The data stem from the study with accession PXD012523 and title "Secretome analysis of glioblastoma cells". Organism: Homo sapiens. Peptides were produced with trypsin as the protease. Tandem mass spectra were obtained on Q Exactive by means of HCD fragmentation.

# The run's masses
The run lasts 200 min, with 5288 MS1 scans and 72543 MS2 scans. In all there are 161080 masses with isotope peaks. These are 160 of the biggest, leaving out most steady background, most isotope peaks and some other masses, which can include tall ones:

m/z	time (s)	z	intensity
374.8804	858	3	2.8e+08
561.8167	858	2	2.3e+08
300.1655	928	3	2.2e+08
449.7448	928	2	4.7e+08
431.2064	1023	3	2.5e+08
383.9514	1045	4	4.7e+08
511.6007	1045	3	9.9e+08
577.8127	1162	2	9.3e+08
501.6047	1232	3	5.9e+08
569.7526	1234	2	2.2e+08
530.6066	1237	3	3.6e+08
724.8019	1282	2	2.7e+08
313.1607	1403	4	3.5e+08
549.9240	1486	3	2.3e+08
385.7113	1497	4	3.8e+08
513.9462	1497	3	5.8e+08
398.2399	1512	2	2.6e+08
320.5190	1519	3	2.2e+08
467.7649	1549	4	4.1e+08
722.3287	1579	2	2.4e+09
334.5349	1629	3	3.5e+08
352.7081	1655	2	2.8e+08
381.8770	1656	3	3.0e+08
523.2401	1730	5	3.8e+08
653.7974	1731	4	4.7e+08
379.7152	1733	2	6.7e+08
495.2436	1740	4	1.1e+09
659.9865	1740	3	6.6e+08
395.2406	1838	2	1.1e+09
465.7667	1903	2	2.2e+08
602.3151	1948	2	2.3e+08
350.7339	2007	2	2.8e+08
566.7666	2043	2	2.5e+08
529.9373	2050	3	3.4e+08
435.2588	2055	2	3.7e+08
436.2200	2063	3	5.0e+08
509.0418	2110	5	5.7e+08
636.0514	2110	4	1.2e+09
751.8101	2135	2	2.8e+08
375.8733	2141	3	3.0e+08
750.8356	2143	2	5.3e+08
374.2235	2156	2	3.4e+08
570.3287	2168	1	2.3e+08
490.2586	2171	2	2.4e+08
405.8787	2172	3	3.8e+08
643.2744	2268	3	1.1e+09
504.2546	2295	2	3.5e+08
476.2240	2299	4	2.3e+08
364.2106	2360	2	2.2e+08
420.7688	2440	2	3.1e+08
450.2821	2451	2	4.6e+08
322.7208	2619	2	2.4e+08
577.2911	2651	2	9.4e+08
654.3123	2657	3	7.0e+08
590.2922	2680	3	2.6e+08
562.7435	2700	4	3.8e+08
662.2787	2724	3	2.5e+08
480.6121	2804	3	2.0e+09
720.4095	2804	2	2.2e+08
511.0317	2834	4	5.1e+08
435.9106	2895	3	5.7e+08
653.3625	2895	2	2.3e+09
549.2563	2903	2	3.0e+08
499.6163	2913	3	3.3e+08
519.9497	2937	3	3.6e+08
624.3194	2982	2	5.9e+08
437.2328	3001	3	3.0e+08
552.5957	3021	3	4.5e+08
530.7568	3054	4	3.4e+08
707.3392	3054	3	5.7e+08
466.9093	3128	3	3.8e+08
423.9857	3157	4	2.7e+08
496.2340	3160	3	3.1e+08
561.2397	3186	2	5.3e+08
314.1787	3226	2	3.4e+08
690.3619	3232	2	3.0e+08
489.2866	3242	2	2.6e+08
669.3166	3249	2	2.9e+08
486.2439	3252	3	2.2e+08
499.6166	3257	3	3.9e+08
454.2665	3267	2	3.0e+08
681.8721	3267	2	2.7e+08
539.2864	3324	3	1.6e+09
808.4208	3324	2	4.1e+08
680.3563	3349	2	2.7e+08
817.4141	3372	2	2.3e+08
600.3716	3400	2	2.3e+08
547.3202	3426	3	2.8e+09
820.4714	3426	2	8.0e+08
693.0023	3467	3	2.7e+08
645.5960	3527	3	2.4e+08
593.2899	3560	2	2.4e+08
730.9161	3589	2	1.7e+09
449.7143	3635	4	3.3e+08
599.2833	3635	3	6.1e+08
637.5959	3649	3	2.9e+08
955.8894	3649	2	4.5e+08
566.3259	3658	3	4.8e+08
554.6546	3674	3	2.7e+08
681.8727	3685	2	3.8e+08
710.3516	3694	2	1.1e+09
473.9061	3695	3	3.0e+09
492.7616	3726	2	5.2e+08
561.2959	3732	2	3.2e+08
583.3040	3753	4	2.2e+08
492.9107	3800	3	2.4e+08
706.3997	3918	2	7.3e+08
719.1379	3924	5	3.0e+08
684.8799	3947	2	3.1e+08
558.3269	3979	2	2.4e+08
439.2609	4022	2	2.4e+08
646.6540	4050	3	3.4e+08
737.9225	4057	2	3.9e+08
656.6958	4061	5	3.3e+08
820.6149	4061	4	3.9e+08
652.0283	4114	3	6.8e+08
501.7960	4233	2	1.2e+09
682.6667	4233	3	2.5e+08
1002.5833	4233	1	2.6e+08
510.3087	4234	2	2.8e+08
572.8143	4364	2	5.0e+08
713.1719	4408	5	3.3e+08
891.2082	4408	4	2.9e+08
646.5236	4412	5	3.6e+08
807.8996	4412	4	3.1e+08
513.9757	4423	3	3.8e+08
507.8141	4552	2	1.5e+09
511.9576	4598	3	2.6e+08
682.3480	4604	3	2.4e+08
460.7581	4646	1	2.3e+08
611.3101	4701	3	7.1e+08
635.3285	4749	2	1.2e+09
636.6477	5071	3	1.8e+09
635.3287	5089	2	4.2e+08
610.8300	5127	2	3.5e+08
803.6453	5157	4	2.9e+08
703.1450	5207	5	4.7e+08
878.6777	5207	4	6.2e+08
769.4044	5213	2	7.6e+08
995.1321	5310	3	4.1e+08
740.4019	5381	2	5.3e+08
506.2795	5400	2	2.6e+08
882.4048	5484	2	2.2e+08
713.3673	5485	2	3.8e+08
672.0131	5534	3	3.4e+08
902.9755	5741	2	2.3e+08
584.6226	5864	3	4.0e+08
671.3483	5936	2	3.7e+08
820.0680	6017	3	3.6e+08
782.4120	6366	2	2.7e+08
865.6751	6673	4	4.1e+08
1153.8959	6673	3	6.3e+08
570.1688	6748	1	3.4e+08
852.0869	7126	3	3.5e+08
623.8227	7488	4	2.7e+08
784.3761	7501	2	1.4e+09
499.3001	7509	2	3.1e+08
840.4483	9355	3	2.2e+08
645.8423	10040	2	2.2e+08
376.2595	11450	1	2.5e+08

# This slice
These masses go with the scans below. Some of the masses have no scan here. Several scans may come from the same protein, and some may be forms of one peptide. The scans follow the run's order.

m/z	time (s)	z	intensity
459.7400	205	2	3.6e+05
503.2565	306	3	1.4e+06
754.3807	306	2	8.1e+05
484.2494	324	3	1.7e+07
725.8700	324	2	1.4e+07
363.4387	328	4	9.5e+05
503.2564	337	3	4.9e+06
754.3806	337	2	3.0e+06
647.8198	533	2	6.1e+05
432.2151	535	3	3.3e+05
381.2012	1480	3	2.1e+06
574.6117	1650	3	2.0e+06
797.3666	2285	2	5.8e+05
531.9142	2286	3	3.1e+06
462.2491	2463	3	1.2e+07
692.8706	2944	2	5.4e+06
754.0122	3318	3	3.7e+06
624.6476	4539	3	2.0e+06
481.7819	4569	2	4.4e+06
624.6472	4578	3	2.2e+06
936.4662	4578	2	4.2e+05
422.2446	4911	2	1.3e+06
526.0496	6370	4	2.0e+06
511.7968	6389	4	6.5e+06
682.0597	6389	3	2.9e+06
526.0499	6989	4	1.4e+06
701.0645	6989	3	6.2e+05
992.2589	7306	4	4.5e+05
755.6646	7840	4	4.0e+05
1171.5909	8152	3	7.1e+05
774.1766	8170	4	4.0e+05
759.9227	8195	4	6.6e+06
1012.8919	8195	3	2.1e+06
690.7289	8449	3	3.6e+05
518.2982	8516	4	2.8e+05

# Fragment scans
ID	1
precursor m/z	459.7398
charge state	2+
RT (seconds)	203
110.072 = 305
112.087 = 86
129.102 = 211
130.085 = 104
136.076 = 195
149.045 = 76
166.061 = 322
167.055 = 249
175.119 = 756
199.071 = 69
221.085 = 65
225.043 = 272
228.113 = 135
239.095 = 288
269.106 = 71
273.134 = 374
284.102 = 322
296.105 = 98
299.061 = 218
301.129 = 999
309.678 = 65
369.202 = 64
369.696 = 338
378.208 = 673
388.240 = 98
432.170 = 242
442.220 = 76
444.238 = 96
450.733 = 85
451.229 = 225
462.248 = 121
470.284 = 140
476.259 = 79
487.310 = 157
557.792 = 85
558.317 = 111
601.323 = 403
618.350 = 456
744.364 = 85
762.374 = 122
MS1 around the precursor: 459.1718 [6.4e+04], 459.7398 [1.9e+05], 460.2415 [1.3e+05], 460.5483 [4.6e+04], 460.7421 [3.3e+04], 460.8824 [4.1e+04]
Labelled peaks:
110.072 Imm-H
112.087 Imm-R-NH3
136.076 Imm-Y
175.119 y1
269.106 HM internal
273.134 a2
301.129 b2
309.678 y5(2+)
369.696 y6-NH3(2+)
378.208 y6(2+)
388.240 y3
432.170 b3
444.238 MVGR internal
450.733 prec-H2O(2+)
451.229 prec-NH3(2+)
470.284 y4-NH3
487.310 y4
601.323 y5-NH3
618.350 y5
744.364 b6
Top hit: YHMVGRR [0.99]
Source protein: Transforming growth factor-beta-induced protein ig-h3 (TGFBI, Q15582)

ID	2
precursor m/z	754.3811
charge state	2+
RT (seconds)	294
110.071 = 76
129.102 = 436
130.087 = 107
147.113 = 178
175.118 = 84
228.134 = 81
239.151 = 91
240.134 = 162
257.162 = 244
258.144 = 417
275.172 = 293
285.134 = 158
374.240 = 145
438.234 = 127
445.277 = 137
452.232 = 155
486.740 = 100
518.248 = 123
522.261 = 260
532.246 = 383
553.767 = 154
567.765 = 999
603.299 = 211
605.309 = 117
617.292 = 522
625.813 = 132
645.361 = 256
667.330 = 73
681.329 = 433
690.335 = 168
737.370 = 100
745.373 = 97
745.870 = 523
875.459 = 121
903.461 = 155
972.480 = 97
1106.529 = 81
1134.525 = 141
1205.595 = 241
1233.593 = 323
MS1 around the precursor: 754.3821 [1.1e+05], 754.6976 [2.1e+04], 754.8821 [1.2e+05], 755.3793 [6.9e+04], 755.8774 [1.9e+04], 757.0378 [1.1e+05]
Labelled peaks:
110.071 Imm-H
129.102 y1-H2O
130.087 y1-NH3
147.113 y1
228.134 VQ internal
257.162 y2-H2O
258.144 y2-NH3
275.172 y2
374.240 y3
445.277 y4
452.232 b8(2+)
532.246 b9(2+)
567.765 b10(2+)
605.309 y5
681.329 b12(2+)
745.373 prec-H2O(2+)
745.870 prec-NH3(2+)
875.459 a8
903.461 b8
1106.529 a10
1134.525 b10
1205.595 a11
1233.593 b11
Top hit: GRQH[Carbamidomethyl]GPNVC[Carbamidomethyl]AVQK [0.45]; or [Carbamidomethyl]-GRQHGPNVC[Carbamidomethyl]AVQK [0.25]
Source protein: Transforming growth factor-beta-induced protein ig-h3 (TGFBI, Q15582), if the peptide is right

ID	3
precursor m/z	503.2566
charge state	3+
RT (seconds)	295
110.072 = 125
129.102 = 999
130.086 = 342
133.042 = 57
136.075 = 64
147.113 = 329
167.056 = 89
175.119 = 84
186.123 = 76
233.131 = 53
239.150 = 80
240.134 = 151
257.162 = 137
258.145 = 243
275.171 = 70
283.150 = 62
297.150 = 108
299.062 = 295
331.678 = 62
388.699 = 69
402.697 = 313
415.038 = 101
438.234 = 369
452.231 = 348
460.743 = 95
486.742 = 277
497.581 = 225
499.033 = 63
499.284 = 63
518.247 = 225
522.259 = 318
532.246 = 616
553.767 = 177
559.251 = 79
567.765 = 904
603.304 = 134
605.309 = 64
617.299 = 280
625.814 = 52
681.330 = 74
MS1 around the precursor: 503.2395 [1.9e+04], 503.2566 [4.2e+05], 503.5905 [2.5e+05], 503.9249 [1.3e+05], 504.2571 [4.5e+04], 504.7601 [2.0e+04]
Labelled peaks:
110.072 Imm-H
129.102 y1-H2O
130.086 y1-NH3
133.042 Imm-C(cam)
147.113 y1
257.162 y2-H2O
258.145 y2-NH3
275.171 y2
297.150 b5(2+)
402.697 b7(2+)
452.231 b8(2+)
497.581 prec-NH3(3+)
532.246 b9(2+)
559.251 b10-NH3(2+)
567.765 b10(2+)
605.309 y5
617.299 b11(2+)
681.330 b12(2+)
Top hit: GRQH[Carbamidomethyl]GPNVC[Carbamidomethyl]AVQK [0.55]; or [Carbamidomethyl]-GRQHGPNVC[Carbamidomethyl]AVQK [0.10]
Source protein: Transforming growth factor-beta-induced protein ig-h3 (TGFBI, Q15582), if the peptide is right

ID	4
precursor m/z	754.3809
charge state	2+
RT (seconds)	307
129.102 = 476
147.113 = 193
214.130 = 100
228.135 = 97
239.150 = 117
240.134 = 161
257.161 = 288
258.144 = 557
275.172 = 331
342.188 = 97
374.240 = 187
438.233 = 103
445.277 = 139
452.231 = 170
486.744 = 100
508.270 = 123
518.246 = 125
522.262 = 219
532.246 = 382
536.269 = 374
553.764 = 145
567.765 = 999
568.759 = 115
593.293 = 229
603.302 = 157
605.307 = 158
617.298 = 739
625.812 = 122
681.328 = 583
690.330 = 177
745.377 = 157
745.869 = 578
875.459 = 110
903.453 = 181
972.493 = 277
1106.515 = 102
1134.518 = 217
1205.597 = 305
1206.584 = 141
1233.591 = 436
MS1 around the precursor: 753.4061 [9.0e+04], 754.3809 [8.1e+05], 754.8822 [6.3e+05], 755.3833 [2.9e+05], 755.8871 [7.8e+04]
Labelled peaks:
129.102 y1-H2O
147.113 y1
214.130 b2
228.135 VQ internal
257.161 y2-H2O
258.144 y2-NH3
275.172 y2
342.188 b3
374.240 y3
445.277 y4
452.231 b8(2+)
508.270 a4
532.246 b9(2+)
536.269 b4
567.765 b10(2+)
593.293 b5
605.307 y5
617.298 b11(2+)
681.328 b12(2+)
745.377 prec-H2O(2+)
745.869 prec-NH3(2+)
875.459 a8
903.453 b8
972.493 y9
1134.518 b10
1205.597 a11
1233.591 b11
Top hit: GRQH[Carbamidomethyl]GPNVC[Carbamidomethyl]AVQK [0.75]
Source protein: Transforming growth factor-beta-induced protein ig-h3 (TGFBI, Q15582), if the peptide is right

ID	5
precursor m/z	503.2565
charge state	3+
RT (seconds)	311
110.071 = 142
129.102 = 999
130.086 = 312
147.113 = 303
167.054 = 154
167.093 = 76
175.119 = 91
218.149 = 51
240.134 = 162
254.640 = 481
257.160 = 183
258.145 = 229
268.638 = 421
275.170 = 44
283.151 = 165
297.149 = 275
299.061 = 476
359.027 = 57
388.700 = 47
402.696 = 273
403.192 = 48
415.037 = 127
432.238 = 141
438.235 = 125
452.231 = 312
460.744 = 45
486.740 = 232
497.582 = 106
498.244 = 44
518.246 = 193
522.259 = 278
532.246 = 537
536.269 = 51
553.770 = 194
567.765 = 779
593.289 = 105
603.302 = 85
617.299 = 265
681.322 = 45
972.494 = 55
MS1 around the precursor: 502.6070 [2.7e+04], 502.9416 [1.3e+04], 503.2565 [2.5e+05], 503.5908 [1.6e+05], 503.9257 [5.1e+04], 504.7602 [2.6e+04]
Labelled peaks:
110.071 Imm-H
129.102 y1-H2O
130.086 y1-NH3
147.113 y1
257.160 y2-H2O
258.145 y2-NH3
268.638 b4(2+)
275.170 y2
297.149 b5(2+)
402.696 b7(2+)
452.231 b8(2+)
497.582 prec-NH3(3+)
532.246 b9(2+)
536.269 b4
567.765 b10(2+)
593.289 b5
617.299 b11(2+)
681.322 b12(2+)
972.494 y9
Top hit: GRQH[Carbamidomethyl]GPNVC[Carbamidomethyl]AVQK [0.60]; or [Carbamidomethyl]-GRQHGPNVC[Carbamidomethyl]AVQK [0.10]
Source protein: Transforming growth factor-beta-induced protein ig-h3 (TGFBI, Q15582), if the peptide is right

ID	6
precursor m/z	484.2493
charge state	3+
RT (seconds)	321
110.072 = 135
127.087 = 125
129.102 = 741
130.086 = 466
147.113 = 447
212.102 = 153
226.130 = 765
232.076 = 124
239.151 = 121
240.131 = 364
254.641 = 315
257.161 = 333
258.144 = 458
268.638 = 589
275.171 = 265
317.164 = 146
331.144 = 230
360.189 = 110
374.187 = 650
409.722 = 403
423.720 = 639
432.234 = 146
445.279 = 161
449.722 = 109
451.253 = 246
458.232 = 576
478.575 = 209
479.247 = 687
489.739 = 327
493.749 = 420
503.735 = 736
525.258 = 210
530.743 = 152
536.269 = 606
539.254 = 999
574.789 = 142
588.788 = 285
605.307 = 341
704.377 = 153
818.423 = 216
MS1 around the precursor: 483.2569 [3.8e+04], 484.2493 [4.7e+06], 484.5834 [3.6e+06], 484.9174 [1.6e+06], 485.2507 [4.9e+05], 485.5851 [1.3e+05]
Labelled peaks:
110.072 Imm-H
129.102 y1-H2O
130.086 y1-NH3
147.113 y1
212.102 PN internal
232.076 C[Carbamidomethyl]A internal
257.161 y2-H2O
258.144 y2-NH3
268.638 b5(2+)
275.171 y2
317.164 b6(2+)
331.144 VC[Carbamidomethyl]A internal
374.187 b7(2+)
423.720 b8(2+)
445.279 y4
449.722 y8-NH3(2+)
451.253 a4
478.575 prec-NH3(3+)
479.247 b4
503.735 b9(2+)
530.743 b10-NH3(2+)
536.269 b5
539.254 b10(2+)
588.788 b11(2+)
605.307 y5
704.377 y6
818.423 y7
Top hit: GRQHGPNVC[Carbamidomethyl]AVQK [0.99]
Source protein: Transforming growth factor-beta-induced protein ig-h3 (TGFBI, Q15582)

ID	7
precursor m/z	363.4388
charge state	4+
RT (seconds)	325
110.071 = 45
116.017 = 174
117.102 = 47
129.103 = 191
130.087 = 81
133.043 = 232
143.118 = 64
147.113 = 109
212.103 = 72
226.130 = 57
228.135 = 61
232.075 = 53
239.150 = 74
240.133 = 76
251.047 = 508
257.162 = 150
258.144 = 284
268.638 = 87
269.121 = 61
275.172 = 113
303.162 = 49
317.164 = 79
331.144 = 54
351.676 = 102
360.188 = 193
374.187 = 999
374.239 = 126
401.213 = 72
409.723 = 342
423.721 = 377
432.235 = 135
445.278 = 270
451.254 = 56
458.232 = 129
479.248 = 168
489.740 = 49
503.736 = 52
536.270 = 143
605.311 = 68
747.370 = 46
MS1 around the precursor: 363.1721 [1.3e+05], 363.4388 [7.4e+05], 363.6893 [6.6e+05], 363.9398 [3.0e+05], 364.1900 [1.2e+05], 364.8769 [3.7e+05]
The same neutral mass as scan 6, in a different charge state and at about the same time. Recurring here: that scan's b6(2+), b7(2+), b8(2+), b9(2+), y1, y2, y4 and y5.
Labelled peaks:
110.071 Imm-H
129.103 y1-H2O
130.087 y1-NH3
133.043 Imm-C(cam)
147.113 y1
212.103 PN internal
228.135 VQ internal
232.075 C[Carbamidomethyl]A internal
257.162 y2-H2O
258.144 y2-NH3
268.638 b5(2+)
275.172 y2
317.164 b6(2+)
331.144 VC[Carbamidomethyl]A internal
374.187 b7(2+)
374.239 y3
423.721 b8(2+)
445.278 y4
451.254 a4
479.248 b4
503.736 b9(2+)
536.270 b5
605.311 y5
747.370 b7
Top hit: GRQHGPNVC[Carbamidomethyl]AVQK [0.99]
Source protein: Transforming growth factor-beta-induced protein ig-h3 (TGFBI, Q15582)

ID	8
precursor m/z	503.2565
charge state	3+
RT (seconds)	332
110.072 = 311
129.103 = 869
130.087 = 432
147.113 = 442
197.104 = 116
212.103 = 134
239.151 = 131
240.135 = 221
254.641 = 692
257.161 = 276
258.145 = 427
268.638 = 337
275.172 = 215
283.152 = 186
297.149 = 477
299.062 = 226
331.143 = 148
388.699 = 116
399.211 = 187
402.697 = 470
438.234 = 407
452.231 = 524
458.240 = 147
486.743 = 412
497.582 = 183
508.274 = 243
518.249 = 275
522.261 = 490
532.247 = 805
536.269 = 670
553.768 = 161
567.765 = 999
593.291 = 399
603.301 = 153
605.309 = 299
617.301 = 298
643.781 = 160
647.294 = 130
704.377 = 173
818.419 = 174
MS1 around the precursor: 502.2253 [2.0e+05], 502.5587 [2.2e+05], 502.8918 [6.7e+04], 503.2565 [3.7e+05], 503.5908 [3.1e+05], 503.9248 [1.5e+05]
Against scan 7, this peptide measures about 57.02 Da heavier. Shared peaks include that scan's y1, y2 and y5. Shifted by that mass, divided by the ion's charge: that scan's b4 to 536.269, b5 to 593.291, b5(2+) to 297.149, b7(2+) to 402.697, b8(2+) to 452.231.
Labelled peaks:
110.072 Imm-H
129.103 y1-H2O
130.087 y1-NH3
147.113 y1
212.103 PN internal
257.161 y2-H2O
258.145 y2-NH3
268.638 b4(2+)
275.172 y2
297.149 b5(2+)
331.143 VC[Carbamidomethyl]A internal
399.211 b3
402.697 b7(2+)
452.231 b8(2+)
458.240 y8(2+)
497.582 prec-NH3(3+)
508.274 a4
532.247 b9(2+)
536.269 b4
567.765 b10(2+)
593.291 b5
605.309 y5
617.301 b11(2+)
704.377 y6
818.419 y7
Top hit: [Carbamidomethyl]-GRQHGPNVC[Carbamidomethyl]AVQK [0.60]; or GRQH[Carbamidomethyl]GPNVC[Carbamidomethyl]AVQK [0.10]
Source protein: Transforming growth factor-beta-induced protein ig-h3 (TGFBI, Q15582), if the peptide is right

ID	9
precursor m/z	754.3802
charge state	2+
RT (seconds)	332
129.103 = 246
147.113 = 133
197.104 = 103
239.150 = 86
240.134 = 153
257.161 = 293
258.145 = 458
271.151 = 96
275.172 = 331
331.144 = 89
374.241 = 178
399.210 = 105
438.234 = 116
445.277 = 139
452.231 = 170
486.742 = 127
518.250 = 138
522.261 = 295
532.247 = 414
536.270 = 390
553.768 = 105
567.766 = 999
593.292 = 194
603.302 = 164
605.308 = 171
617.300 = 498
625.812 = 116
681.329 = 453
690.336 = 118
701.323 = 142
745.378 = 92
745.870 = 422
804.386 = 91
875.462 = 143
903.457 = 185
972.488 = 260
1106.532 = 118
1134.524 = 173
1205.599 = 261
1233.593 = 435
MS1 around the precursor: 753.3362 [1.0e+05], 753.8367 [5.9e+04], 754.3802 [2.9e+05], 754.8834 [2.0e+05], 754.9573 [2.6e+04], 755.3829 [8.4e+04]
Compared with scan 7, this peptide measures about 57.02 Da heavier. Recurring here: scan 7's y1, y2, y3, y4 and y5. Moved by the same mass, divided by the ion's charge: that scan's b4 to 536.270, b5 to 593.292, b7 to 804.386, b8(2+) to 452.231, b9(2+) to 532.247.
Labelled peaks:
129.103 y1-H2O
147.113 y1
257.161 y2-H2O
258.145 y2-NH3
271.151 b2
275.172 y2
331.144 VC[Carbamidomethyl]A internal
374.241 y3
399.210 b3
445.277 y4
452.231 b8(2+)
532.247 b9(2+)
536.270 b4
567.766 b10(2+)
593.292 b5
605.308 y5
617.300 b11(2+)
681.329 b12(2+)
745.378 prec-H2O(2+)
745.870 prec-NH3(2+)
804.386 b7
875.462 a8
903.457 b8
972.488 y9
1106.532 a10
1134.524 b10
1205.599 a11
1233.593 b11
Top hit: [Carbamidomethyl]-GRQHGPNVC[Carbamidomethyl]AVQK [0.65]
Source protein: Transforming growth factor-beta-induced protein ig-h3 (TGFBI, Q15582), if the peptide is right

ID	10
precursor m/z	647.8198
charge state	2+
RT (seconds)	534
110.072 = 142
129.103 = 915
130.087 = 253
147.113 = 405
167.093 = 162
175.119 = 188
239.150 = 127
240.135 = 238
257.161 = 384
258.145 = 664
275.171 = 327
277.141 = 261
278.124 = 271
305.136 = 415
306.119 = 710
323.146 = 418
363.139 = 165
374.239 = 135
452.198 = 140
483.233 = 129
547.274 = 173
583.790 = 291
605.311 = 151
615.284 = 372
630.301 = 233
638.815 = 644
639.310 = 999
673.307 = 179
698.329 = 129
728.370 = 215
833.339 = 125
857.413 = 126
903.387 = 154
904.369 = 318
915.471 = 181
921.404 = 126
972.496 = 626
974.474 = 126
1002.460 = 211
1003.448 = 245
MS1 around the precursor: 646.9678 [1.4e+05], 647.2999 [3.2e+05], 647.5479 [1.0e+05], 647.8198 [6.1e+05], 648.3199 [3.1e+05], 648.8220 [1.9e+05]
Against scan 6, the neutral mass is about 156.10 Da lighter. The peaks in common include scan 6's y1, y2 and y5. Shifted by that mass: scan 6's b4 to 323.146 (b2 here).
Labelled peaks:
110.072 Imm-H
129.103 y1-H2O
130.087 y1-NH3
147.113 y1
257.161 y2-H2O
258.145 y2-NH3
275.171 y2
305.136 b2-H2O
306.119 b2-NH3
323.146 b2
363.139 b3-NH3
374.239 y3
452.198 b8-H2O(2+)
583.790 y10(2+)
605.311 y5
638.815 prec-H2O(2+)
639.310 prec-NH3(2+)
673.307 b6-NH3
833.339 b7-NH3
903.387 b8-H2O
904.369 b8-NH3
915.471 y8
921.404 b8
972.496 y9
1002.460 b9-H2O
1003.448 b9-NH3
Top hit: QH[Carbamidomethyl]GPNVC[Carbamidomethyl]AVQK [0.90]
Source protein: Transforming growth factor-beta-induced protein ig-h3 (TGFBI, Q15582)

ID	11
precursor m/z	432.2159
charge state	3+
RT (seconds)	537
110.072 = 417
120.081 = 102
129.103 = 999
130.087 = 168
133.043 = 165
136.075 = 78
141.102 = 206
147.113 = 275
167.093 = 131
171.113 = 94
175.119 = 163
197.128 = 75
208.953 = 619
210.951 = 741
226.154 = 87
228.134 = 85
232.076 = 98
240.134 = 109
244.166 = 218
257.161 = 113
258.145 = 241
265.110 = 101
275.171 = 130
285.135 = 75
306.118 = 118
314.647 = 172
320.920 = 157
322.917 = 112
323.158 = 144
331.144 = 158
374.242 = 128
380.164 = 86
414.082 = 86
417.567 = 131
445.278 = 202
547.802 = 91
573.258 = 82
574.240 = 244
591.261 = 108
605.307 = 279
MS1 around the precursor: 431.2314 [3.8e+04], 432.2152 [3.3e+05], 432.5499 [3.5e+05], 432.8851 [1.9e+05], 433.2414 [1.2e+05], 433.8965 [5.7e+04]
Labelled peaks:
110.072 Imm-H
129.103 y1-H2O
130.087 y1-NH3
133.043 Imm-C(cam)
147.113 y1
257.161 y2-H2O
258.145 y2-NH3
275.171 y2
306.118 b2-NH3
331.144 VC[Carbamidomethyl]A internal
374.242 y3
380.164 b3
445.278 y4
573.258 b5-H2O
574.240 b5-NH3
591.261 b5
605.307 y5
Top hit: [Carbamidomethyl]-QHGPNVC[Carbamidomethyl]AVQK [0.40]; or QH[Carbamidomethyl]GPNVC[Carbamidomethyl]AVQK [0.35]
Source protein: Transforming growth factor-beta-induced protein ig-h3 (TGFBI, Q15582), if the peptide is right

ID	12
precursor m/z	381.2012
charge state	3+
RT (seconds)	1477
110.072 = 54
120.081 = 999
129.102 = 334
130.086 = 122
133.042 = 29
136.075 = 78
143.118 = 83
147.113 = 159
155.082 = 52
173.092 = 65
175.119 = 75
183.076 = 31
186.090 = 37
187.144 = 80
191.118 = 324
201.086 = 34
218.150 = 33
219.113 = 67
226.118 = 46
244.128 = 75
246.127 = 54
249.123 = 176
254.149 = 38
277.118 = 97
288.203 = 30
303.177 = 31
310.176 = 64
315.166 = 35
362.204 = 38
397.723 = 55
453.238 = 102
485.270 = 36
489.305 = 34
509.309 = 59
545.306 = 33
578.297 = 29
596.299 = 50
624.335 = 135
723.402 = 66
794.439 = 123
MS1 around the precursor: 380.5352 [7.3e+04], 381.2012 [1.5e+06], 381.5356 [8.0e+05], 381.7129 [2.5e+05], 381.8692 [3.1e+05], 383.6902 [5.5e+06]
Labelled peaks:
120.081 Imm-F
129.102 y1-H2O
130.086 y1-NH3
136.075 Imm-Y
147.113 y1
173.092 EA-CO internal
183.076 EA-H2O internal
191.118 a2
201.086 EA internal
219.113 b2
244.128 DK internal
249.123 FE-CO internal
277.118 FE internal
310.176 y2
315.166 DKA internal
362.204 y6(2+)
397.723 y7(2+)
453.238 y8-H2O(2+)
509.309 y4
624.335 y5
723.402 y6
794.439 y7
Top hit: AFEAVDKAYK [0.99]
Source protein: DnaJ homolog subfamily C member 8 (DNAJC8, O75937)

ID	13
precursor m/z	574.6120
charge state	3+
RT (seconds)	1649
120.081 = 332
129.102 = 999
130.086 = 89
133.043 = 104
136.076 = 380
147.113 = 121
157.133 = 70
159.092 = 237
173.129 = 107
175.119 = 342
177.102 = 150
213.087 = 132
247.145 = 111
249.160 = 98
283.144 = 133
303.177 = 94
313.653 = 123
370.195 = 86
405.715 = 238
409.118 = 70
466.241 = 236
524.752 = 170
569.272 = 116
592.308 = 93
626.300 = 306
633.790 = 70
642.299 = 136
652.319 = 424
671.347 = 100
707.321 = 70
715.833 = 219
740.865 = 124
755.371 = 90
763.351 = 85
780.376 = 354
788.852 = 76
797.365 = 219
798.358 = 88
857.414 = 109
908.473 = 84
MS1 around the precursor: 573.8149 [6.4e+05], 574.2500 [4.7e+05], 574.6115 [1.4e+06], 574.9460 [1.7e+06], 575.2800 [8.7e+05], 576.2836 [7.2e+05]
Labelled peaks:
120.081 Imm-F
133.043 Imm-C(cam)
136.076 Imm-Y
159.092 Imm-W
175.119 y1
303.177 y2
466.241 y3
633.790 y9-NH3(2+)
642.299 y9(2+)
652.319 y4
707.321 y10-NH3(2+)
715.833 y10(2+)
763.351 y5-NH3
780.376 y5
788.852 y11-NH3(2+)
797.365 y11(2+)
908.473 y6
Top hit: KYFTNC[Carbamidomethyl]KQWYQR [0.99]
Source protein: Transforming growth factor-beta-induced protein ig-h3 (TGFBI, Q15582)

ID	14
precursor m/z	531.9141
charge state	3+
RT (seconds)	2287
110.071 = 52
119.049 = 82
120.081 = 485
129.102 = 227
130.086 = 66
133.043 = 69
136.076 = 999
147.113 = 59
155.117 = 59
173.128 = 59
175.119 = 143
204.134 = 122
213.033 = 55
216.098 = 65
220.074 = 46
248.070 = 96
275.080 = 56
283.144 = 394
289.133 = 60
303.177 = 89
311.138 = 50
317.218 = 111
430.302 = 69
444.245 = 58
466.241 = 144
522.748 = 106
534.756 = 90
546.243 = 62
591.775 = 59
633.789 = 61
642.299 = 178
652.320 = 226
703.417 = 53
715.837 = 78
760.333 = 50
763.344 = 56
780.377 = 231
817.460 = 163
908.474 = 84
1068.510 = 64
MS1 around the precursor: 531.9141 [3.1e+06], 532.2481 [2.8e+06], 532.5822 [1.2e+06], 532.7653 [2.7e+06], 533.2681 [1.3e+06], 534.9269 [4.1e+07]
Compared with scan 13, the neutral mass is about 128.09 Da lighter. The peaks in common include that scan's y1, y2, y3, y4, y5, y6, y9(2+) and y10(2+).
Labelled peaks:
120.081 Imm-F
133.043 Imm-C(cam)
136.076 Imm-Y
175.119 y1
216.098 TN internal
275.080 NC[Carbamidomethyl] internal
283.144 a2
289.133 C[Carbamidomethyl]K internal
303.177 y2
311.138 b2
466.241 y3
534.756 y7(2+)
591.775 y8(2+)
633.789 y9-NH3(2+)
642.299 y9(2+)
652.320 y4
715.837 y10(2+)
763.344 y5-NH3
780.377 y5
908.474 y6
1068.510 y7
Top hit: YFTNC[Carbamidomethyl]KQWYQR [0.99]
Source protein: Transforming growth factor-beta-induced protein ig-h3 (TGFBI, Q15582)

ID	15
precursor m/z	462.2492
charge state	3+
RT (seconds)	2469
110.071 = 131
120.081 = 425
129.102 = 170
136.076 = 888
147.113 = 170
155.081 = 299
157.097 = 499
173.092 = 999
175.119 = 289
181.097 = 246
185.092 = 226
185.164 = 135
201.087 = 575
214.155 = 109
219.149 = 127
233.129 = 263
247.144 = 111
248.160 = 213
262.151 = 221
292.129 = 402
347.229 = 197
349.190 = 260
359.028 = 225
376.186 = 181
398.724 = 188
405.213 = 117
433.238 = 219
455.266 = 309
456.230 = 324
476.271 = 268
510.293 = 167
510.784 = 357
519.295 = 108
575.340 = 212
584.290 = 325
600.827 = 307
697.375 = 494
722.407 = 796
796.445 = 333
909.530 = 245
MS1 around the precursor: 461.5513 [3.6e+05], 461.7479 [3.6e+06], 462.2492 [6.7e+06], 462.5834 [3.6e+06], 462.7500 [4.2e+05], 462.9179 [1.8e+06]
Labelled peaks:
110.071 Imm-H
136.076 Imm-Y
157.097 a2
175.119 y1
185.092 b2
262.151 y2
292.129 YQ internal
349.190 y5(2+)
398.724 y6(2+)
405.213 YQL internal
433.238 y10(3+)
455.266 y7(2+)
456.230 y3
510.293 y8-H2O(2+)
510.784 y8-NH3(2+)
519.295 y8(2+)
584.290 y4
600.827 y9(2+)
697.375 y5
796.445 y6
909.530 y7
Top hit: SPYQLVLQH[Carbamidomethyl]SR [0.90]
Source protein: Transforming growth factor-beta-induced protein ig-h3 (TGFBI, Q15582)

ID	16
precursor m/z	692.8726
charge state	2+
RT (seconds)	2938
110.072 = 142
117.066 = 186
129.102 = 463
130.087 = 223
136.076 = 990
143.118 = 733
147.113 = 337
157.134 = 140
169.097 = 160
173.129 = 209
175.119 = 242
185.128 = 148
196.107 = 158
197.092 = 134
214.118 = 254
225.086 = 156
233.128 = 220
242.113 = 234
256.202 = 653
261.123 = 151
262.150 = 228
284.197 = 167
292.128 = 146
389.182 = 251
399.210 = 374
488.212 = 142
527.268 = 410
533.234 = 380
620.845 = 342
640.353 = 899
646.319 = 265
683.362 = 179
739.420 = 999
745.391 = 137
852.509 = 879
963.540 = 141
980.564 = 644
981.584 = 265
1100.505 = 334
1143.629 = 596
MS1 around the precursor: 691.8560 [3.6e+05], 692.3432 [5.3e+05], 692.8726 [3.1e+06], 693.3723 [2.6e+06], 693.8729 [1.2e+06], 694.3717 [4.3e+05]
Labelled peaks:
110.072 Imm-H
117.066 a1
136.076 Imm-Y
175.119 y1
214.118 a2
233.128 PY-CO internal
242.113 b2
261.123 PY internal
262.150 y2
292.128 YQ internal
389.182 PYQ internal
399.210 y3
527.268 y4
533.234 b4
620.845 y10(2+)
640.353 y5
646.319 b5
739.420 y6
745.391 b6
852.509 y7
963.540 y8-NH3
980.564 y8
1143.629 y9
Top hit: [Carbamidomethyl]-SPYQLVLQHSR [0.85]
Source protein: Transforming growth factor-beta-induced protein ig-h3 (TGFBI, Q15582)

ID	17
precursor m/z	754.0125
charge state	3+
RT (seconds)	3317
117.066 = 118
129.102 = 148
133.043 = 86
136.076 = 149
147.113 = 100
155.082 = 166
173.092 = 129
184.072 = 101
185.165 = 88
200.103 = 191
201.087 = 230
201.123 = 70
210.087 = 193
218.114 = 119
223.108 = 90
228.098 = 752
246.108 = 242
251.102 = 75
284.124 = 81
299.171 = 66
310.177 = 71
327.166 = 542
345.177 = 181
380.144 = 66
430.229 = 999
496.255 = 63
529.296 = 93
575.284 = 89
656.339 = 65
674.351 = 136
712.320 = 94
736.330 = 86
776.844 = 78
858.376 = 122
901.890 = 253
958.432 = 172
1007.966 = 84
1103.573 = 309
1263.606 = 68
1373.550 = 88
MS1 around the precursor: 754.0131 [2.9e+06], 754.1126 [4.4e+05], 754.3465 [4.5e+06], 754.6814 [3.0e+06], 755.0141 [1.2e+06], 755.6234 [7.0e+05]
Labelled peaks:
117.066 a1
129.102 y1-H2O
133.043 Imm-C(cam)
136.076 Imm-Y
147.113 y1
155.082 PG internal
201.123 TV internal
218.114 a2
223.108 SY-CO internal
228.098 b2-H2O
246.108 b2
251.102 SY internal
284.124 PGE internal
327.166 b3-H2O
345.177 b3
380.144 SYE internal
430.229 y4
529.296 y5
575.284 PGYEK internal
674.351 PGYEKV internal
712.320 y12(2+)
776.844 y13(2+)
858.376 y14(2+)
901.890 y15(2+)
958.432 y16(2+)
1007.966 y17(2+)
1103.573 y10
1263.606 y11
Top hit: [Carbamidomethyl]-STVISYEC[Carbamidomethyl]C[Carbamidomethyl]PGYEKVPGEK [0.70]
Source protein: Transforming growth factor-beta-induced protein ig-h3 (TGFBI, Q15582), if the peptide is right

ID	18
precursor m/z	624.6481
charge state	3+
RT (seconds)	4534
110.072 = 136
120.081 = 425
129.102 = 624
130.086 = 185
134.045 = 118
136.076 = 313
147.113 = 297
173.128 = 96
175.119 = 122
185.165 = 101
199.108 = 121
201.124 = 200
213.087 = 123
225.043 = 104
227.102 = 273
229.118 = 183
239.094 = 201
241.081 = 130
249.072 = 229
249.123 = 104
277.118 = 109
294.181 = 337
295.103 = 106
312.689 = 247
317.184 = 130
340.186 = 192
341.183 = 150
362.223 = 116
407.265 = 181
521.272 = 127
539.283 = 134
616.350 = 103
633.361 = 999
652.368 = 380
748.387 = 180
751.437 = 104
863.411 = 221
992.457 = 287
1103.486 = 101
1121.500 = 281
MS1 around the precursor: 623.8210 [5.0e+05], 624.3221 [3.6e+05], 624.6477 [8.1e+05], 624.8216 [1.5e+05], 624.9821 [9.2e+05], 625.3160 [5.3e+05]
Labelled peaks:
120.081 Imm-F
129.102 y1-H2O
130.086 y1-NH3
147.113 y1
199.108 PT internal
201.124 VE-CO internal
213.087 b2
227.102 PE internal
229.118 VE internal
294.181 y2
317.184 y5(2+)
340.186 PEL internal
341.183 b3
407.265 y3
521.272 b5-H2O
539.283 b5
633.361 y5
652.368 b6
748.387 y6
751.437 b7
863.411 y7
992.457 y8
1103.486 y9-H2O
1121.500 y9
Top hit: [Delta:H(2)C(2)]-EGKPTIVEEDDPELFK [0.90]
Source protein: DnaJ homolog subfamily C member 8 (DNAJC8, O75937)

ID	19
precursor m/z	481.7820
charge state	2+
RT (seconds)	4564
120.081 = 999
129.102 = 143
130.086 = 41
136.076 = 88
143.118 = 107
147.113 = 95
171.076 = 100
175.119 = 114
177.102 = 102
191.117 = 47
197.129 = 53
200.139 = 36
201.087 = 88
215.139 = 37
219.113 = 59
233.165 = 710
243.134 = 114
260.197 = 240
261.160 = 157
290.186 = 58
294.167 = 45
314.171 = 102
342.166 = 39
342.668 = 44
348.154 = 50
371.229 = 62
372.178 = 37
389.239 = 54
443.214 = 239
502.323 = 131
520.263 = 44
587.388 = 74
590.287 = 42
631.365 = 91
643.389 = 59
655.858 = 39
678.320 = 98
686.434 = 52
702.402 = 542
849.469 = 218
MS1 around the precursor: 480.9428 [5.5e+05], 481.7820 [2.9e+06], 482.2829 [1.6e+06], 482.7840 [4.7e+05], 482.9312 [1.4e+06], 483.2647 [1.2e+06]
Labelled peaks:
120.081 Imm-F
129.102 y1-H2O
130.086 y1-NH3
147.113 y1
191.117 FA-CO internal
201.087 AE internal
215.139 EL-CO internal
219.113 FA internal
233.165 a2
243.134 EL internal
260.197 y2
261.160 b2
314.171 AEL internal
348.154 FAE internal
371.229 y3-H2O
372.178 ELE internal
389.239 y3
443.214 AELE internal
502.323 y4
631.365 y5
702.402 y6
849.469 y7
Top hit: LFAELEIK [0.99]
Source protein: DnaJ homolog subfamily C member 8 (DNAJC8, O75937)

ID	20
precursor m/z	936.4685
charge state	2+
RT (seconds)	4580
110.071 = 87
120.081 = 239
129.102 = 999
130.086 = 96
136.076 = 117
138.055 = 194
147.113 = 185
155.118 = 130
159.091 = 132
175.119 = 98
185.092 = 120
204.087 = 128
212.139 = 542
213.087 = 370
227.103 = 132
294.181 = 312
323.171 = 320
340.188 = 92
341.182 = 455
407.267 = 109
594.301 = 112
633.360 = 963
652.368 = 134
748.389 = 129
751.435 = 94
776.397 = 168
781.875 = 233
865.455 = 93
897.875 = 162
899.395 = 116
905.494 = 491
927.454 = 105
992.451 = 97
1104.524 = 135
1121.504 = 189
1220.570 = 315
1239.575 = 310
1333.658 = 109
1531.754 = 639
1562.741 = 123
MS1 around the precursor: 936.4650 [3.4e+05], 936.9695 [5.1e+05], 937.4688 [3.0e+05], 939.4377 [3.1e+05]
The same neutral mass as scan 18, in a different charge state. Shared peaks include scan 18's b7, y1, y2, y3, y5, y6, y8 and y9.
Labelled peaks:
120.081 Imm-F
129.102 y1-H2O
130.086 y1-NH3
147.113 y1
185.092 a2
213.087 b2
227.103 PE internal
294.181 y2
323.171 b3-H2O
340.188 PEL internal
341.182 b3
407.267 y3
633.360 y5
652.368 b6
748.389 y6
751.435 b7
927.454 prec-H2O(2+)
992.451 y8
1121.504 y9
1220.570 y10
1239.575 b11
1333.658 y11
1531.754 y13
Top hit: [Delta:H(2)C(2)]-EGKPTIVEEDDPELFK [0.85]
Source protein: DnaJ homolog subfamily C member 8 (DNAJC8, O75937)

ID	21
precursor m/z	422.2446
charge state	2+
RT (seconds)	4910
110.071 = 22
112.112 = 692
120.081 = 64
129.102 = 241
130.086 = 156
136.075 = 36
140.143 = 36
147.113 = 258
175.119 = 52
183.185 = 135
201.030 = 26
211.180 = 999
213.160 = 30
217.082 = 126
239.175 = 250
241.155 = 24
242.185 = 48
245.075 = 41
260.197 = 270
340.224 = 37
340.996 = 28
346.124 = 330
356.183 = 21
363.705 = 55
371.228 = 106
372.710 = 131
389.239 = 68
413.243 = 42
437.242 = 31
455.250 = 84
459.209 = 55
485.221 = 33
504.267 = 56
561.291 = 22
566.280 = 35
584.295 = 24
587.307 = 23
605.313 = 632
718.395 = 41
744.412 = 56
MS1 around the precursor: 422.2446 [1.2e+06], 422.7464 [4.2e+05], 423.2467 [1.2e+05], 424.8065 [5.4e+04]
Labelled peaks:
129.102 y1-H2O
130.086 y1-NH3
147.113 y1
211.180 a2
217.082 TD internal
239.175 b2
242.185 y2-H2O
245.075 DE internal
260.197 y2
340.224 b3
346.124 TDE internal
371.228 y3-H2O
389.239 y3
413.243 prec-H2O(2+)
437.242 b4-H2O
455.250 b4
459.209 LTDE internal
504.267 y4
566.280 b5-H2O
584.295 b5
587.307 y5-H2O
605.313 y5
718.395 y6
Top hit: [Delta:H(2)C(2)]-VLTDELK [0.80]
Source protein: Transforming growth factor-beta-induced protein ig-h3 (TGFBI, Q15582), if the peptide is right

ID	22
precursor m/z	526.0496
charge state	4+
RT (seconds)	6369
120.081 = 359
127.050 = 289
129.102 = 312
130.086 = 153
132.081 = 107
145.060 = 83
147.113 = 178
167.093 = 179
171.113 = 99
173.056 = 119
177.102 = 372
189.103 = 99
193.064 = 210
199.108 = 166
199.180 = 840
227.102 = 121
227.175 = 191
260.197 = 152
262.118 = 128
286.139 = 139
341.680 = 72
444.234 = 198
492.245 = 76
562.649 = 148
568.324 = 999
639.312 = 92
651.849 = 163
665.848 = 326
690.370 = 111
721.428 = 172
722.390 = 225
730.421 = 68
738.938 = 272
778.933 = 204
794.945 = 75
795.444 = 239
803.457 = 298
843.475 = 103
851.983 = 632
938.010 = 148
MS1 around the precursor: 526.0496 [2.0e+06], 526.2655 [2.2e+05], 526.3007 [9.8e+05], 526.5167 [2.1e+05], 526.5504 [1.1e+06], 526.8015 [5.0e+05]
Labelled peaks:
129.102 y1-H2O
130.086 y1-NH3
145.060 GD-CO internal
147.113 y1
171.113 LG internal
173.056 GD internal
199.108 PE-CO internal
199.180 a2
227.102 PE internal
227.175 b2
260.197 y2
286.139 LGD internal
568.324 y14(3+)
730.421 y12-NH3(2+)
738.938 y12(2+)
794.945 y13-NH3(2+)
795.444 y6
803.457 y13(2+)
843.475 y14-NH3(2+)
851.983 y14(2+)
938.010 y16(2+)
Top hit: ILGDPEALRDLLNNH[Carbamidomethyl]ILK [0.35]
Source protein: Transforming growth factor-beta-induced protein ig-h3 (TGFBI, Q15582), if the peptide is right

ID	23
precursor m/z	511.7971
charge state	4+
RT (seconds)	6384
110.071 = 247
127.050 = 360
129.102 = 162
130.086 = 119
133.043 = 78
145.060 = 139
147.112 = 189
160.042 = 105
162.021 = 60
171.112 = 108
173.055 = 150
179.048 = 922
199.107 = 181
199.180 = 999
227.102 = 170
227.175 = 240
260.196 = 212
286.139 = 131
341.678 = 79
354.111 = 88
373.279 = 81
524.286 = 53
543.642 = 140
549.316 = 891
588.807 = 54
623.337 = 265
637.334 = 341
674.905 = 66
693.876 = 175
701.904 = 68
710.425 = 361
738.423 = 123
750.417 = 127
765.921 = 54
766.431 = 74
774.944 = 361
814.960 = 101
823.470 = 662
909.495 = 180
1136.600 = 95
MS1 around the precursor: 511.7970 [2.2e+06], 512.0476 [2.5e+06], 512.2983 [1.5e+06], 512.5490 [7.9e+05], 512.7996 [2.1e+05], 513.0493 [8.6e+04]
Labelled peaks:
110.071 Imm-H
129.102 y1-H2O
130.086 y1-NH3
145.060 GD-CO internal
147.112 y1
171.112 LG internal
173.055 GD internal
199.107 PE-CO internal
199.180 a2
227.102 PE internal
227.175 b2
260.196 y2
286.139 LGD internal
373.279 y3
549.316 y14(3+)
674.905 y11(2+)
701.904 y12-NH3(2+)
710.425 y12(2+)
738.423 y6
766.431 y13-NH3(2+)
774.944 y13(2+)
814.960 y14-NH3(2+)
823.470 y14(2+)
909.495 y16(2+)
Top hit: ILGDPEALRDLLNNHILK [0.90]
Source protein: Transforming growth factor-beta-induced protein ig-h3 (TGFBI, Q15582)

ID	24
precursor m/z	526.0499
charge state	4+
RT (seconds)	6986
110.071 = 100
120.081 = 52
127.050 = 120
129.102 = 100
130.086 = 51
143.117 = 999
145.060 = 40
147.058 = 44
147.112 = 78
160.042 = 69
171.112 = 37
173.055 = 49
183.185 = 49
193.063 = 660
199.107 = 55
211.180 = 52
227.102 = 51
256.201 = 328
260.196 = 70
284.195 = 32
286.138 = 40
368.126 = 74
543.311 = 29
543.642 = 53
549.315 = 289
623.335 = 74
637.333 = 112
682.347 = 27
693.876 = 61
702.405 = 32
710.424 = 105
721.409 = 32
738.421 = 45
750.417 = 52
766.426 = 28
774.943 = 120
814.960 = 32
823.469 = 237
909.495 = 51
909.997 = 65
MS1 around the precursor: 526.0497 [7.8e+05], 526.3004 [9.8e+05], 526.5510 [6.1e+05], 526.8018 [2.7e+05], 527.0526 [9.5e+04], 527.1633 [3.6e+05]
Labelled peaks:
110.071 Imm-H
129.102 y1-H2O
130.086 y1-NH3
143.117 a1
145.060 GD-CO internal
147.112 y1
171.112 b1
173.055 GD internal
199.107 PE-CO internal
227.102 PE internal
256.201 a2
260.196 y2
284.195 b2
286.138 LGD internal
549.315 y14(3+)
682.347 PEALRD internal
710.424 y12(2+)
738.421 y6
766.426 y13-NH3(2+)
774.943 y13(2+)
814.960 y14-NH3(2+)
823.469 y14(2+)
909.495 y16(2+)
909.997 y16(2+) 13C
Top hit: [Carbamidomethyl]-ILGDPEALRDLLNNHILK [0.35]
Source protein: Transforming growth factor-beta-induced protein ig-h3 (TGFBI, Q15582), if the peptide is right

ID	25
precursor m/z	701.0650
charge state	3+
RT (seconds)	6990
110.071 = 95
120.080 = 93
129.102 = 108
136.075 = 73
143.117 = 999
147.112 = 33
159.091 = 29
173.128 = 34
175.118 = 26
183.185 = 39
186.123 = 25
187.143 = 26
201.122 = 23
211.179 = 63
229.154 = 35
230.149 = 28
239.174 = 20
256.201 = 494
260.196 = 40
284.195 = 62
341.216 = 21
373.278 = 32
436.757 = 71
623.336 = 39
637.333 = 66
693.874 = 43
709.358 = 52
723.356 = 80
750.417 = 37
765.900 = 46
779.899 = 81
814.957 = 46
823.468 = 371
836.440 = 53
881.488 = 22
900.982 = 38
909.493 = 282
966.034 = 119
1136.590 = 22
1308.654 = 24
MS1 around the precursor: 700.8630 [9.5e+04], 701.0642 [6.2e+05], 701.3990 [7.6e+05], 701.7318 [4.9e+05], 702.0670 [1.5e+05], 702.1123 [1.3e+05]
Labelled peaks:
110.071 Imm-H
129.102 y1-H2O
143.117 a1
147.112 y1
187.143 y3(2+)
256.201 a2
260.196 y2
284.195 b2
341.216 b3
373.278 y3
814.957 y14-NH3(2+)
823.468 y14(2+)
900.982 y16-NH3(2+)
909.493 y16(2+)
966.034 y17(2+)
Top hit: [Carbamidomethyl]-ILGDPEALRDLLNNHILK [0.35]
Source protein: Transforming growth factor-beta-induced protein ig-h3 (TGFBI, Q15582), if the peptide is right

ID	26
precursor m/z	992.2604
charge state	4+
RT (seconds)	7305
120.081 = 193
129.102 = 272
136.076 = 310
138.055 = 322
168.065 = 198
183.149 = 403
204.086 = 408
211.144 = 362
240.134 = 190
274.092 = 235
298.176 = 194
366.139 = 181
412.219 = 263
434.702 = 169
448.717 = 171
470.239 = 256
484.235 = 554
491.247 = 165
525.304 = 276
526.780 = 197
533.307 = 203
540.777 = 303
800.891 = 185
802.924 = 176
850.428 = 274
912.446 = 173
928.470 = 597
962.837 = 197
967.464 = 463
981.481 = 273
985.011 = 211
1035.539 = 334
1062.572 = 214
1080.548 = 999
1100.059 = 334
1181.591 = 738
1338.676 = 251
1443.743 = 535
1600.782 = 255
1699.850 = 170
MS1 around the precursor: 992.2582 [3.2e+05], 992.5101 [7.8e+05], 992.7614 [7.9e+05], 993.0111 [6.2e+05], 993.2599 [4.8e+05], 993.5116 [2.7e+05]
Labelled peaks:
129.102 y1-H2O
136.076 Imm-Y
183.149 LP-CO internal
211.144 LP internal
240.134 PAA internal
298.176 PLS internal
412.219 PGEK internal
448.717 b9(2+)
484.235 b10(2+)
525.304 PLSNL internal
533.307 y4
540.777 b11(2+)
800.891 y14(2+)
802.924 b16(2+)
850.428 y15(2+)
912.446 y7
928.470 y17(2+)
962.837 y26(3+)
967.464 b10
985.011 y18(2+)
1035.539 y19(2+)
1080.548 b11
1100.059 y20(2+)
1181.591 y21(2+)
1338.676 y24(2+)
1443.743 y26(2+)
1600.782 y14
1699.850 y15
Top hit: VPGEKGC[Carbamidomethyl]PAALPLSNLYETLGVVGSTTTQLYTDRTEK [0.90]
Source protein: Transforming growth factor-beta-induced protein ig-h3 (TGFBI, Q15582)

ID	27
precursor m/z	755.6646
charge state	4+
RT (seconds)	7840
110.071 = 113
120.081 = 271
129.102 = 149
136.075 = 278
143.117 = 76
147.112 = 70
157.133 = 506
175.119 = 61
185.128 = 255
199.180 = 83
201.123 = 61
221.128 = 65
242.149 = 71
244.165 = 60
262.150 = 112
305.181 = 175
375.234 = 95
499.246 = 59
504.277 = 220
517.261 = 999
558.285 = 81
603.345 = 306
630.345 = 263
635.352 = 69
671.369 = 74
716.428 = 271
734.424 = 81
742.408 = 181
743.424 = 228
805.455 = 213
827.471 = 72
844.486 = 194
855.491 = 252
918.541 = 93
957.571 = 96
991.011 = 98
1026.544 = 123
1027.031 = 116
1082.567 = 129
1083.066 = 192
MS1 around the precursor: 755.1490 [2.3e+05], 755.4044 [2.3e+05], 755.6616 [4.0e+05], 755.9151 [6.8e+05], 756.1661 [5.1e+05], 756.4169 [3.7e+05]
Labelled peaks:
110.071 Imm-H
129.102 y1-H2O
136.075 Imm-Y
147.112 y1
157.133 a2
185.128 b2
201.123 y2-NH3
305.181 y3
499.246 y5-H2O
517.261 y5
630.345 y6
742.408 b7
743.424 y7
855.491 b8
991.011 y18(2+)
1082.567 b20(2+)
1083.066 y20(2+)
Top hit: AIISNKDILATN[Ammonia-loss]GVIHYIDELLIPDSAK [0.35]
Source protein: Transforming growth factor-beta-induced protein ig-h3 (TGFBI, Q15582), if the peptide is right

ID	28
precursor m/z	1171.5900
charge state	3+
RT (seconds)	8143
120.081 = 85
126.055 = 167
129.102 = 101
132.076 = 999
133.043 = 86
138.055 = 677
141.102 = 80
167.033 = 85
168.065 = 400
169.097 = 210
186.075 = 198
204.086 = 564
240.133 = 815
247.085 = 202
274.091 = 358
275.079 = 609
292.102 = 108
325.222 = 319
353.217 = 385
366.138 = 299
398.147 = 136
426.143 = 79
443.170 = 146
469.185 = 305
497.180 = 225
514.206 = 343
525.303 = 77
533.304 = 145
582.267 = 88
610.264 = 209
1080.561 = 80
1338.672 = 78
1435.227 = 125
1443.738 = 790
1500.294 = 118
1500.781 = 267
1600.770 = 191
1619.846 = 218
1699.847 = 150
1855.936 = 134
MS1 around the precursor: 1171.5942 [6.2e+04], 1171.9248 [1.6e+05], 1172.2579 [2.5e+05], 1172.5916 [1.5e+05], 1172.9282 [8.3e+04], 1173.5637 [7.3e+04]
Labelled peaks: none made
Top hit: no reliable match

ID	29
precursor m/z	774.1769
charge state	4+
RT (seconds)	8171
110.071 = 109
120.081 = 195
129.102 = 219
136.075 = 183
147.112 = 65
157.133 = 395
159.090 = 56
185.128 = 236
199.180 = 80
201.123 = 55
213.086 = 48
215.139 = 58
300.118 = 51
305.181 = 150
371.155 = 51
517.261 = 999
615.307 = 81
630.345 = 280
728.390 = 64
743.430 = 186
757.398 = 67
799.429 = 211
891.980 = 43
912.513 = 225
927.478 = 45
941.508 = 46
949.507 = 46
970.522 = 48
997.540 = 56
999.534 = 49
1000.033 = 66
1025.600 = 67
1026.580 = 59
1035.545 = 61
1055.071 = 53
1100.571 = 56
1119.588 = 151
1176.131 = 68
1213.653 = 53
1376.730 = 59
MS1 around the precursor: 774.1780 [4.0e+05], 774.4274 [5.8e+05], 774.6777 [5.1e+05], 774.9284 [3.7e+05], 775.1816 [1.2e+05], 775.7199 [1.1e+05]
Labelled peaks:
110.071 Imm-H
129.102 y1-H2O
136.075 Imm-Y
147.112 y1
157.133 a2
185.128 b2
201.123 y2-NH3
213.086 PD internal
300.118 PDS internal
305.181 y3
371.155 PDSA internal
517.261 y5
630.345 y6
743.430 y7
757.398 y13(2+)
799.429 b7
891.980 y16(2+)
912.513 b8
970.522 y26(3+)
999.534 y18(2+)
1000.033 y18(2+) 13C
1025.600 b9
1055.071 b19(2+)
1100.571 y10
1119.588 b20(2+)
1176.131 b21(2+)
1213.653 y11
1376.730 y12
Top hit: AIISNK[Carbamidomethyl]DILATNGVIHYIDELLIPDSAK [0.55]; or AIISNKD[Carbamidomethyl]ILATNGVIHYIDELLIPDSAK [0.10]
Source protein: Transforming growth factor-beta-induced protein ig-h3 (TGFBI, Q15582), if the peptide is right

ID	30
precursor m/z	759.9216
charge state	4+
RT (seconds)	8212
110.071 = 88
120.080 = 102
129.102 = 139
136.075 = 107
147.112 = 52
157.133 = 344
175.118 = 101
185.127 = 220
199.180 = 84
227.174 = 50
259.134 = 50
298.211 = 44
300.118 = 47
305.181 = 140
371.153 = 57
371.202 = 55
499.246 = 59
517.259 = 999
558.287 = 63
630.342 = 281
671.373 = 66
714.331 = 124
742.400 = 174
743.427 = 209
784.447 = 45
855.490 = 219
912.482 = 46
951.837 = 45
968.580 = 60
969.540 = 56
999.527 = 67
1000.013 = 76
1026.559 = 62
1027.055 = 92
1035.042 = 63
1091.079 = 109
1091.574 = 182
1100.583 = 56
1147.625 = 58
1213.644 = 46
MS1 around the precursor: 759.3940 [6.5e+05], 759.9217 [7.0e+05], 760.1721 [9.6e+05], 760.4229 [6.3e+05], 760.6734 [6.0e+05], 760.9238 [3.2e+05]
Labelled peaks:
110.071 Imm-H
129.102 y1-H2O
136.075 Imm-Y
147.112 y1
157.133 a2
185.127 b2
199.180 II-CO internal
227.174 II internal
259.134 y5(2+)
298.211 b3
300.118 PDS internal
305.181 y3
371.153 PDSA internal
499.246 y5-H2O
517.259 y5
630.342 y6
742.400 b7
743.427 y7
855.490 b8
968.580 b9
999.527 y18(2+)
1026.559 b19(2+)
1027.055 b19(2+) 13C
1035.042 y19(2+)
1091.079 b20(2+)
1091.574 y20(2+)
1100.583 y10
1147.625 b21(2+)
Top hit: AIISNKDILATNGVIHYIDELLIPDSAK [0.99]
Source protein: Transforming growth factor-beta-induced protein ig-h3 (TGFBI, Q15582)

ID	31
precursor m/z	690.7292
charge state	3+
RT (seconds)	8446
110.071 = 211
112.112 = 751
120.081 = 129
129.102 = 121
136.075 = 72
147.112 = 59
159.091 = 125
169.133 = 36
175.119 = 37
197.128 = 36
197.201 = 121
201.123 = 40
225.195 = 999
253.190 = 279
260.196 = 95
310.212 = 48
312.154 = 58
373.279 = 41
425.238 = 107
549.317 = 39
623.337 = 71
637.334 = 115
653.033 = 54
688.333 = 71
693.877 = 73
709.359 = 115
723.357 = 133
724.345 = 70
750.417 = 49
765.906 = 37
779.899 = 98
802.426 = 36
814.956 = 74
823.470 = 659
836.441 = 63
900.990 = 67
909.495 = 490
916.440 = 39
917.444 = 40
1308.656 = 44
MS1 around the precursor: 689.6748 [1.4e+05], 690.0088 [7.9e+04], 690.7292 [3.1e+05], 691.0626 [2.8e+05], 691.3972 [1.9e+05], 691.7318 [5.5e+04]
Labelled peaks:
110.071 Imm-H
112.112 a1
129.102 y1-H2O
147.112 y1
225.195 a2
253.190 b2
260.196 y2
310.212 b3
373.279 y3
425.238 b4
814.956 y14-NH3(2+)
823.470 y14(2+)
909.495 y16(2+)
Top hit: [Delta:H(2)C(2)]-ILGDPEALRDLLNNHILK [0.35]
Source protein: Transforming growth factor-beta-induced protein ig-h3 (TGFBI, Q15582), if the peptide is right

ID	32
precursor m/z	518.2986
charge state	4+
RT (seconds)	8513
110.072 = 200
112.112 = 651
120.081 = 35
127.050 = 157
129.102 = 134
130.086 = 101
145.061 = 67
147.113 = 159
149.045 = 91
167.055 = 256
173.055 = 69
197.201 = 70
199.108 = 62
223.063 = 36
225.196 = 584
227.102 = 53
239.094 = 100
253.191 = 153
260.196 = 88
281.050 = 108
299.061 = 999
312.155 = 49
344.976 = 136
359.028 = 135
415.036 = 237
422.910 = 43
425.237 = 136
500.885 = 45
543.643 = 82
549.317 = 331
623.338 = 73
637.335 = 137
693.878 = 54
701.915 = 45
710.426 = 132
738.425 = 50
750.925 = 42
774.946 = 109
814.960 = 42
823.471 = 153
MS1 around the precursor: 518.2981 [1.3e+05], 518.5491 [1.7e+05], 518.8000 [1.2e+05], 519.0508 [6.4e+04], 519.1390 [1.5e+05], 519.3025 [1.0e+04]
Labelled peaks:
110.072 Imm-H
112.112 a1
129.102 y1-H2O
130.086 y1-NH3
145.061 GD-CO internal
147.113 y1
173.055 GD internal
199.108 PE-CO internal
225.196 a2
227.102 PE internal
253.191 b2
260.196 y2
425.237 b4
549.317 y14(3+)
701.915 y12-NH3(2+)
710.426 y12(2+)
738.425 y6
774.946 y13(2+)
814.960 y14-NH3(2+)
823.471 y14(2+)
Top hit: [Delta:H(2)C(2)]-ILGDPEALRDLLNNHILK [0.35]
Source protein: Transforming growth factor-beta-induced protein ig-h3 (TGFBI, Q15582), if the peptide is right

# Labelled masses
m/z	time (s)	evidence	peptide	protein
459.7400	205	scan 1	YHMVGRR	TGFBI
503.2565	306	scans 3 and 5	GRQH[Carbamidomethyl]GPNVC[Carbamidomethyl]AVQK (uncertain)	TGFBI, if the peptide is right
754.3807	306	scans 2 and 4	GRQH[Carbamidomethyl]GPNVC[Carbamidomethyl]AVQK (uncertain)	TGFBI, if the peptide is right
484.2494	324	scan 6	GRQHGPNVC[Carbamidomethyl]AVQK	TGFBI
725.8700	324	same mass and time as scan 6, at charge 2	GRQHGPNVC[Carbamidomethyl]AVQK	TGFBI
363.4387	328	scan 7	GRQHGPNVC[Carbamidomethyl]AVQK	TGFBI
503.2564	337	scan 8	[Carbamidomethyl]-GRQHGPNVC[Carbamidomethyl]AVQK (uncertain)	TGFBI, if the peptide is right
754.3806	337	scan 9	[Carbamidomethyl]-GRQHGPNVC[Carbamidomethyl]AVQK (uncertain)	TGFBI, if the peptide is right
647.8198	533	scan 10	QH[Carbamidomethyl]GPNVC[Carbamidomethyl]AVQK	TGFBI
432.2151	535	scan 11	[Carbamidomethyl]-QHGPNVC[Carbamidomethyl]AVQK (only a guess)	TGFBI, if the peptide is right
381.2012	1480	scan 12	AFEAVDKAYK	DNAJC8
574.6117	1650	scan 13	KYFTNC[Carbamidomethyl]KQWYQR	TGFBI
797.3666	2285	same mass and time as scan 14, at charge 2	YFTNC[Carbamidomethyl]KQWYQR	TGFBI
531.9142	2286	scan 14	YFTNC[Carbamidomethyl]KQWYQR	TGFBI
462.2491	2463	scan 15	SPYQLVLQH[Carbamidomethyl]SR	TGFBI
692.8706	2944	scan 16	[Carbamidomethyl]-SPYQLVLQHSR	TGFBI
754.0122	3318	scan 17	[Carbamidomethyl]-STVISYEC[Carbamidomethyl]C[Carbamidomethyl]PGYEKVPGEK (uncertain)	TGFBI, if the peptide is right
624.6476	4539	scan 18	[Delta:H(2)C(2)]-EGKPTIVEEDDPELFK	DNAJC8
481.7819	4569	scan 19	LFAELEIK	DNAJC8
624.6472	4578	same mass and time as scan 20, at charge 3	[Delta:H(2)C(2)]-EGKPTIVEEDDPELFK	DNAJC8
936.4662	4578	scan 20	[Delta:H(2)C(2)]-EGKPTIVEEDDPELFK	DNAJC8
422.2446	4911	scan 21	[Delta:H(2)C(2)]-VLTDELK (uncertain)	TGFBI, if the peptide is right
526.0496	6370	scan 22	ILGDPEALRDLLNNH[Carbamidomethyl]ILK (only a guess)	TGFBI, if the peptide is right
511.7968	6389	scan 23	ILGDPEALRDLLNNHILK	TGFBI
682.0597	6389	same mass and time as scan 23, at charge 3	ILGDPEALRDLLNNHILK	TGFBI
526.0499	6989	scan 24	[Carbamidomethyl]-ILGDPEALRDLLNNHILK (only a guess)	TGFBI, if the peptide is right
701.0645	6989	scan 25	[Carbamidomethyl]-ILGDPEALRDLLNNHILK (only a guess)	TGFBI, if the peptide is right
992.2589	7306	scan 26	VPGEKGC[Carbamidomethyl]PAALPLSNLYETLGVVGSTTTQLYTDRTEK	TGFBI
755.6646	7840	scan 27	AIISNKDILATN[Ammonia-loss]GVIHYIDELLIPDSAK (only a guess)	TGFBI, if the peptide is right
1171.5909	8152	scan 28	unassigned	-
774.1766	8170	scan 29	AIISNK[Carbamidomethyl]DILATNGVIHYIDELLIPDSAK (uncertain)	TGFBI, if the peptide is right
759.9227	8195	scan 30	AIISNKDILATNGVIHYIDELLIPDSAK	TGFBI
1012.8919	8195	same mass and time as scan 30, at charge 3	AIISNKDILATNGVIHYIDELLIPDSAK	TGFBI
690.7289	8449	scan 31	[Delta:H(2)C(2)]-ILGDPEALRDLLNNHILK (only a guess)	TGFBI, if the peptide is right
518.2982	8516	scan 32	[Delta:H(2)C(2)]-ILGDPEALRDLLNNHILK (only a guess)	TGFBI, if the peptide is right

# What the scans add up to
- Scans 1, 6, 7, 10, 13, 14, 15, 16, 23, 26 and 30: 9 peptides of Transforming growth factor-beta-induced protein ig-h3 (TGFBI, Q15582). These scans cover residues 28-38, 41-53, 60-71, 91-127, 173-179, 296-313 and 350-377 of its 683 residues. Scans 2, 3, 4, 5, 8, 9, 11, 17, 21, 22, 24, 25, 27, 29, 31 and 32 may belong here too.
- Scans 12, 18, 19 and 20: 3 peptides of DnaJ homolog subfamily C member 8 (DNAJC8, O75937). These scans cover residues 99-108, 144-159 and 169-176 of its 253 residues.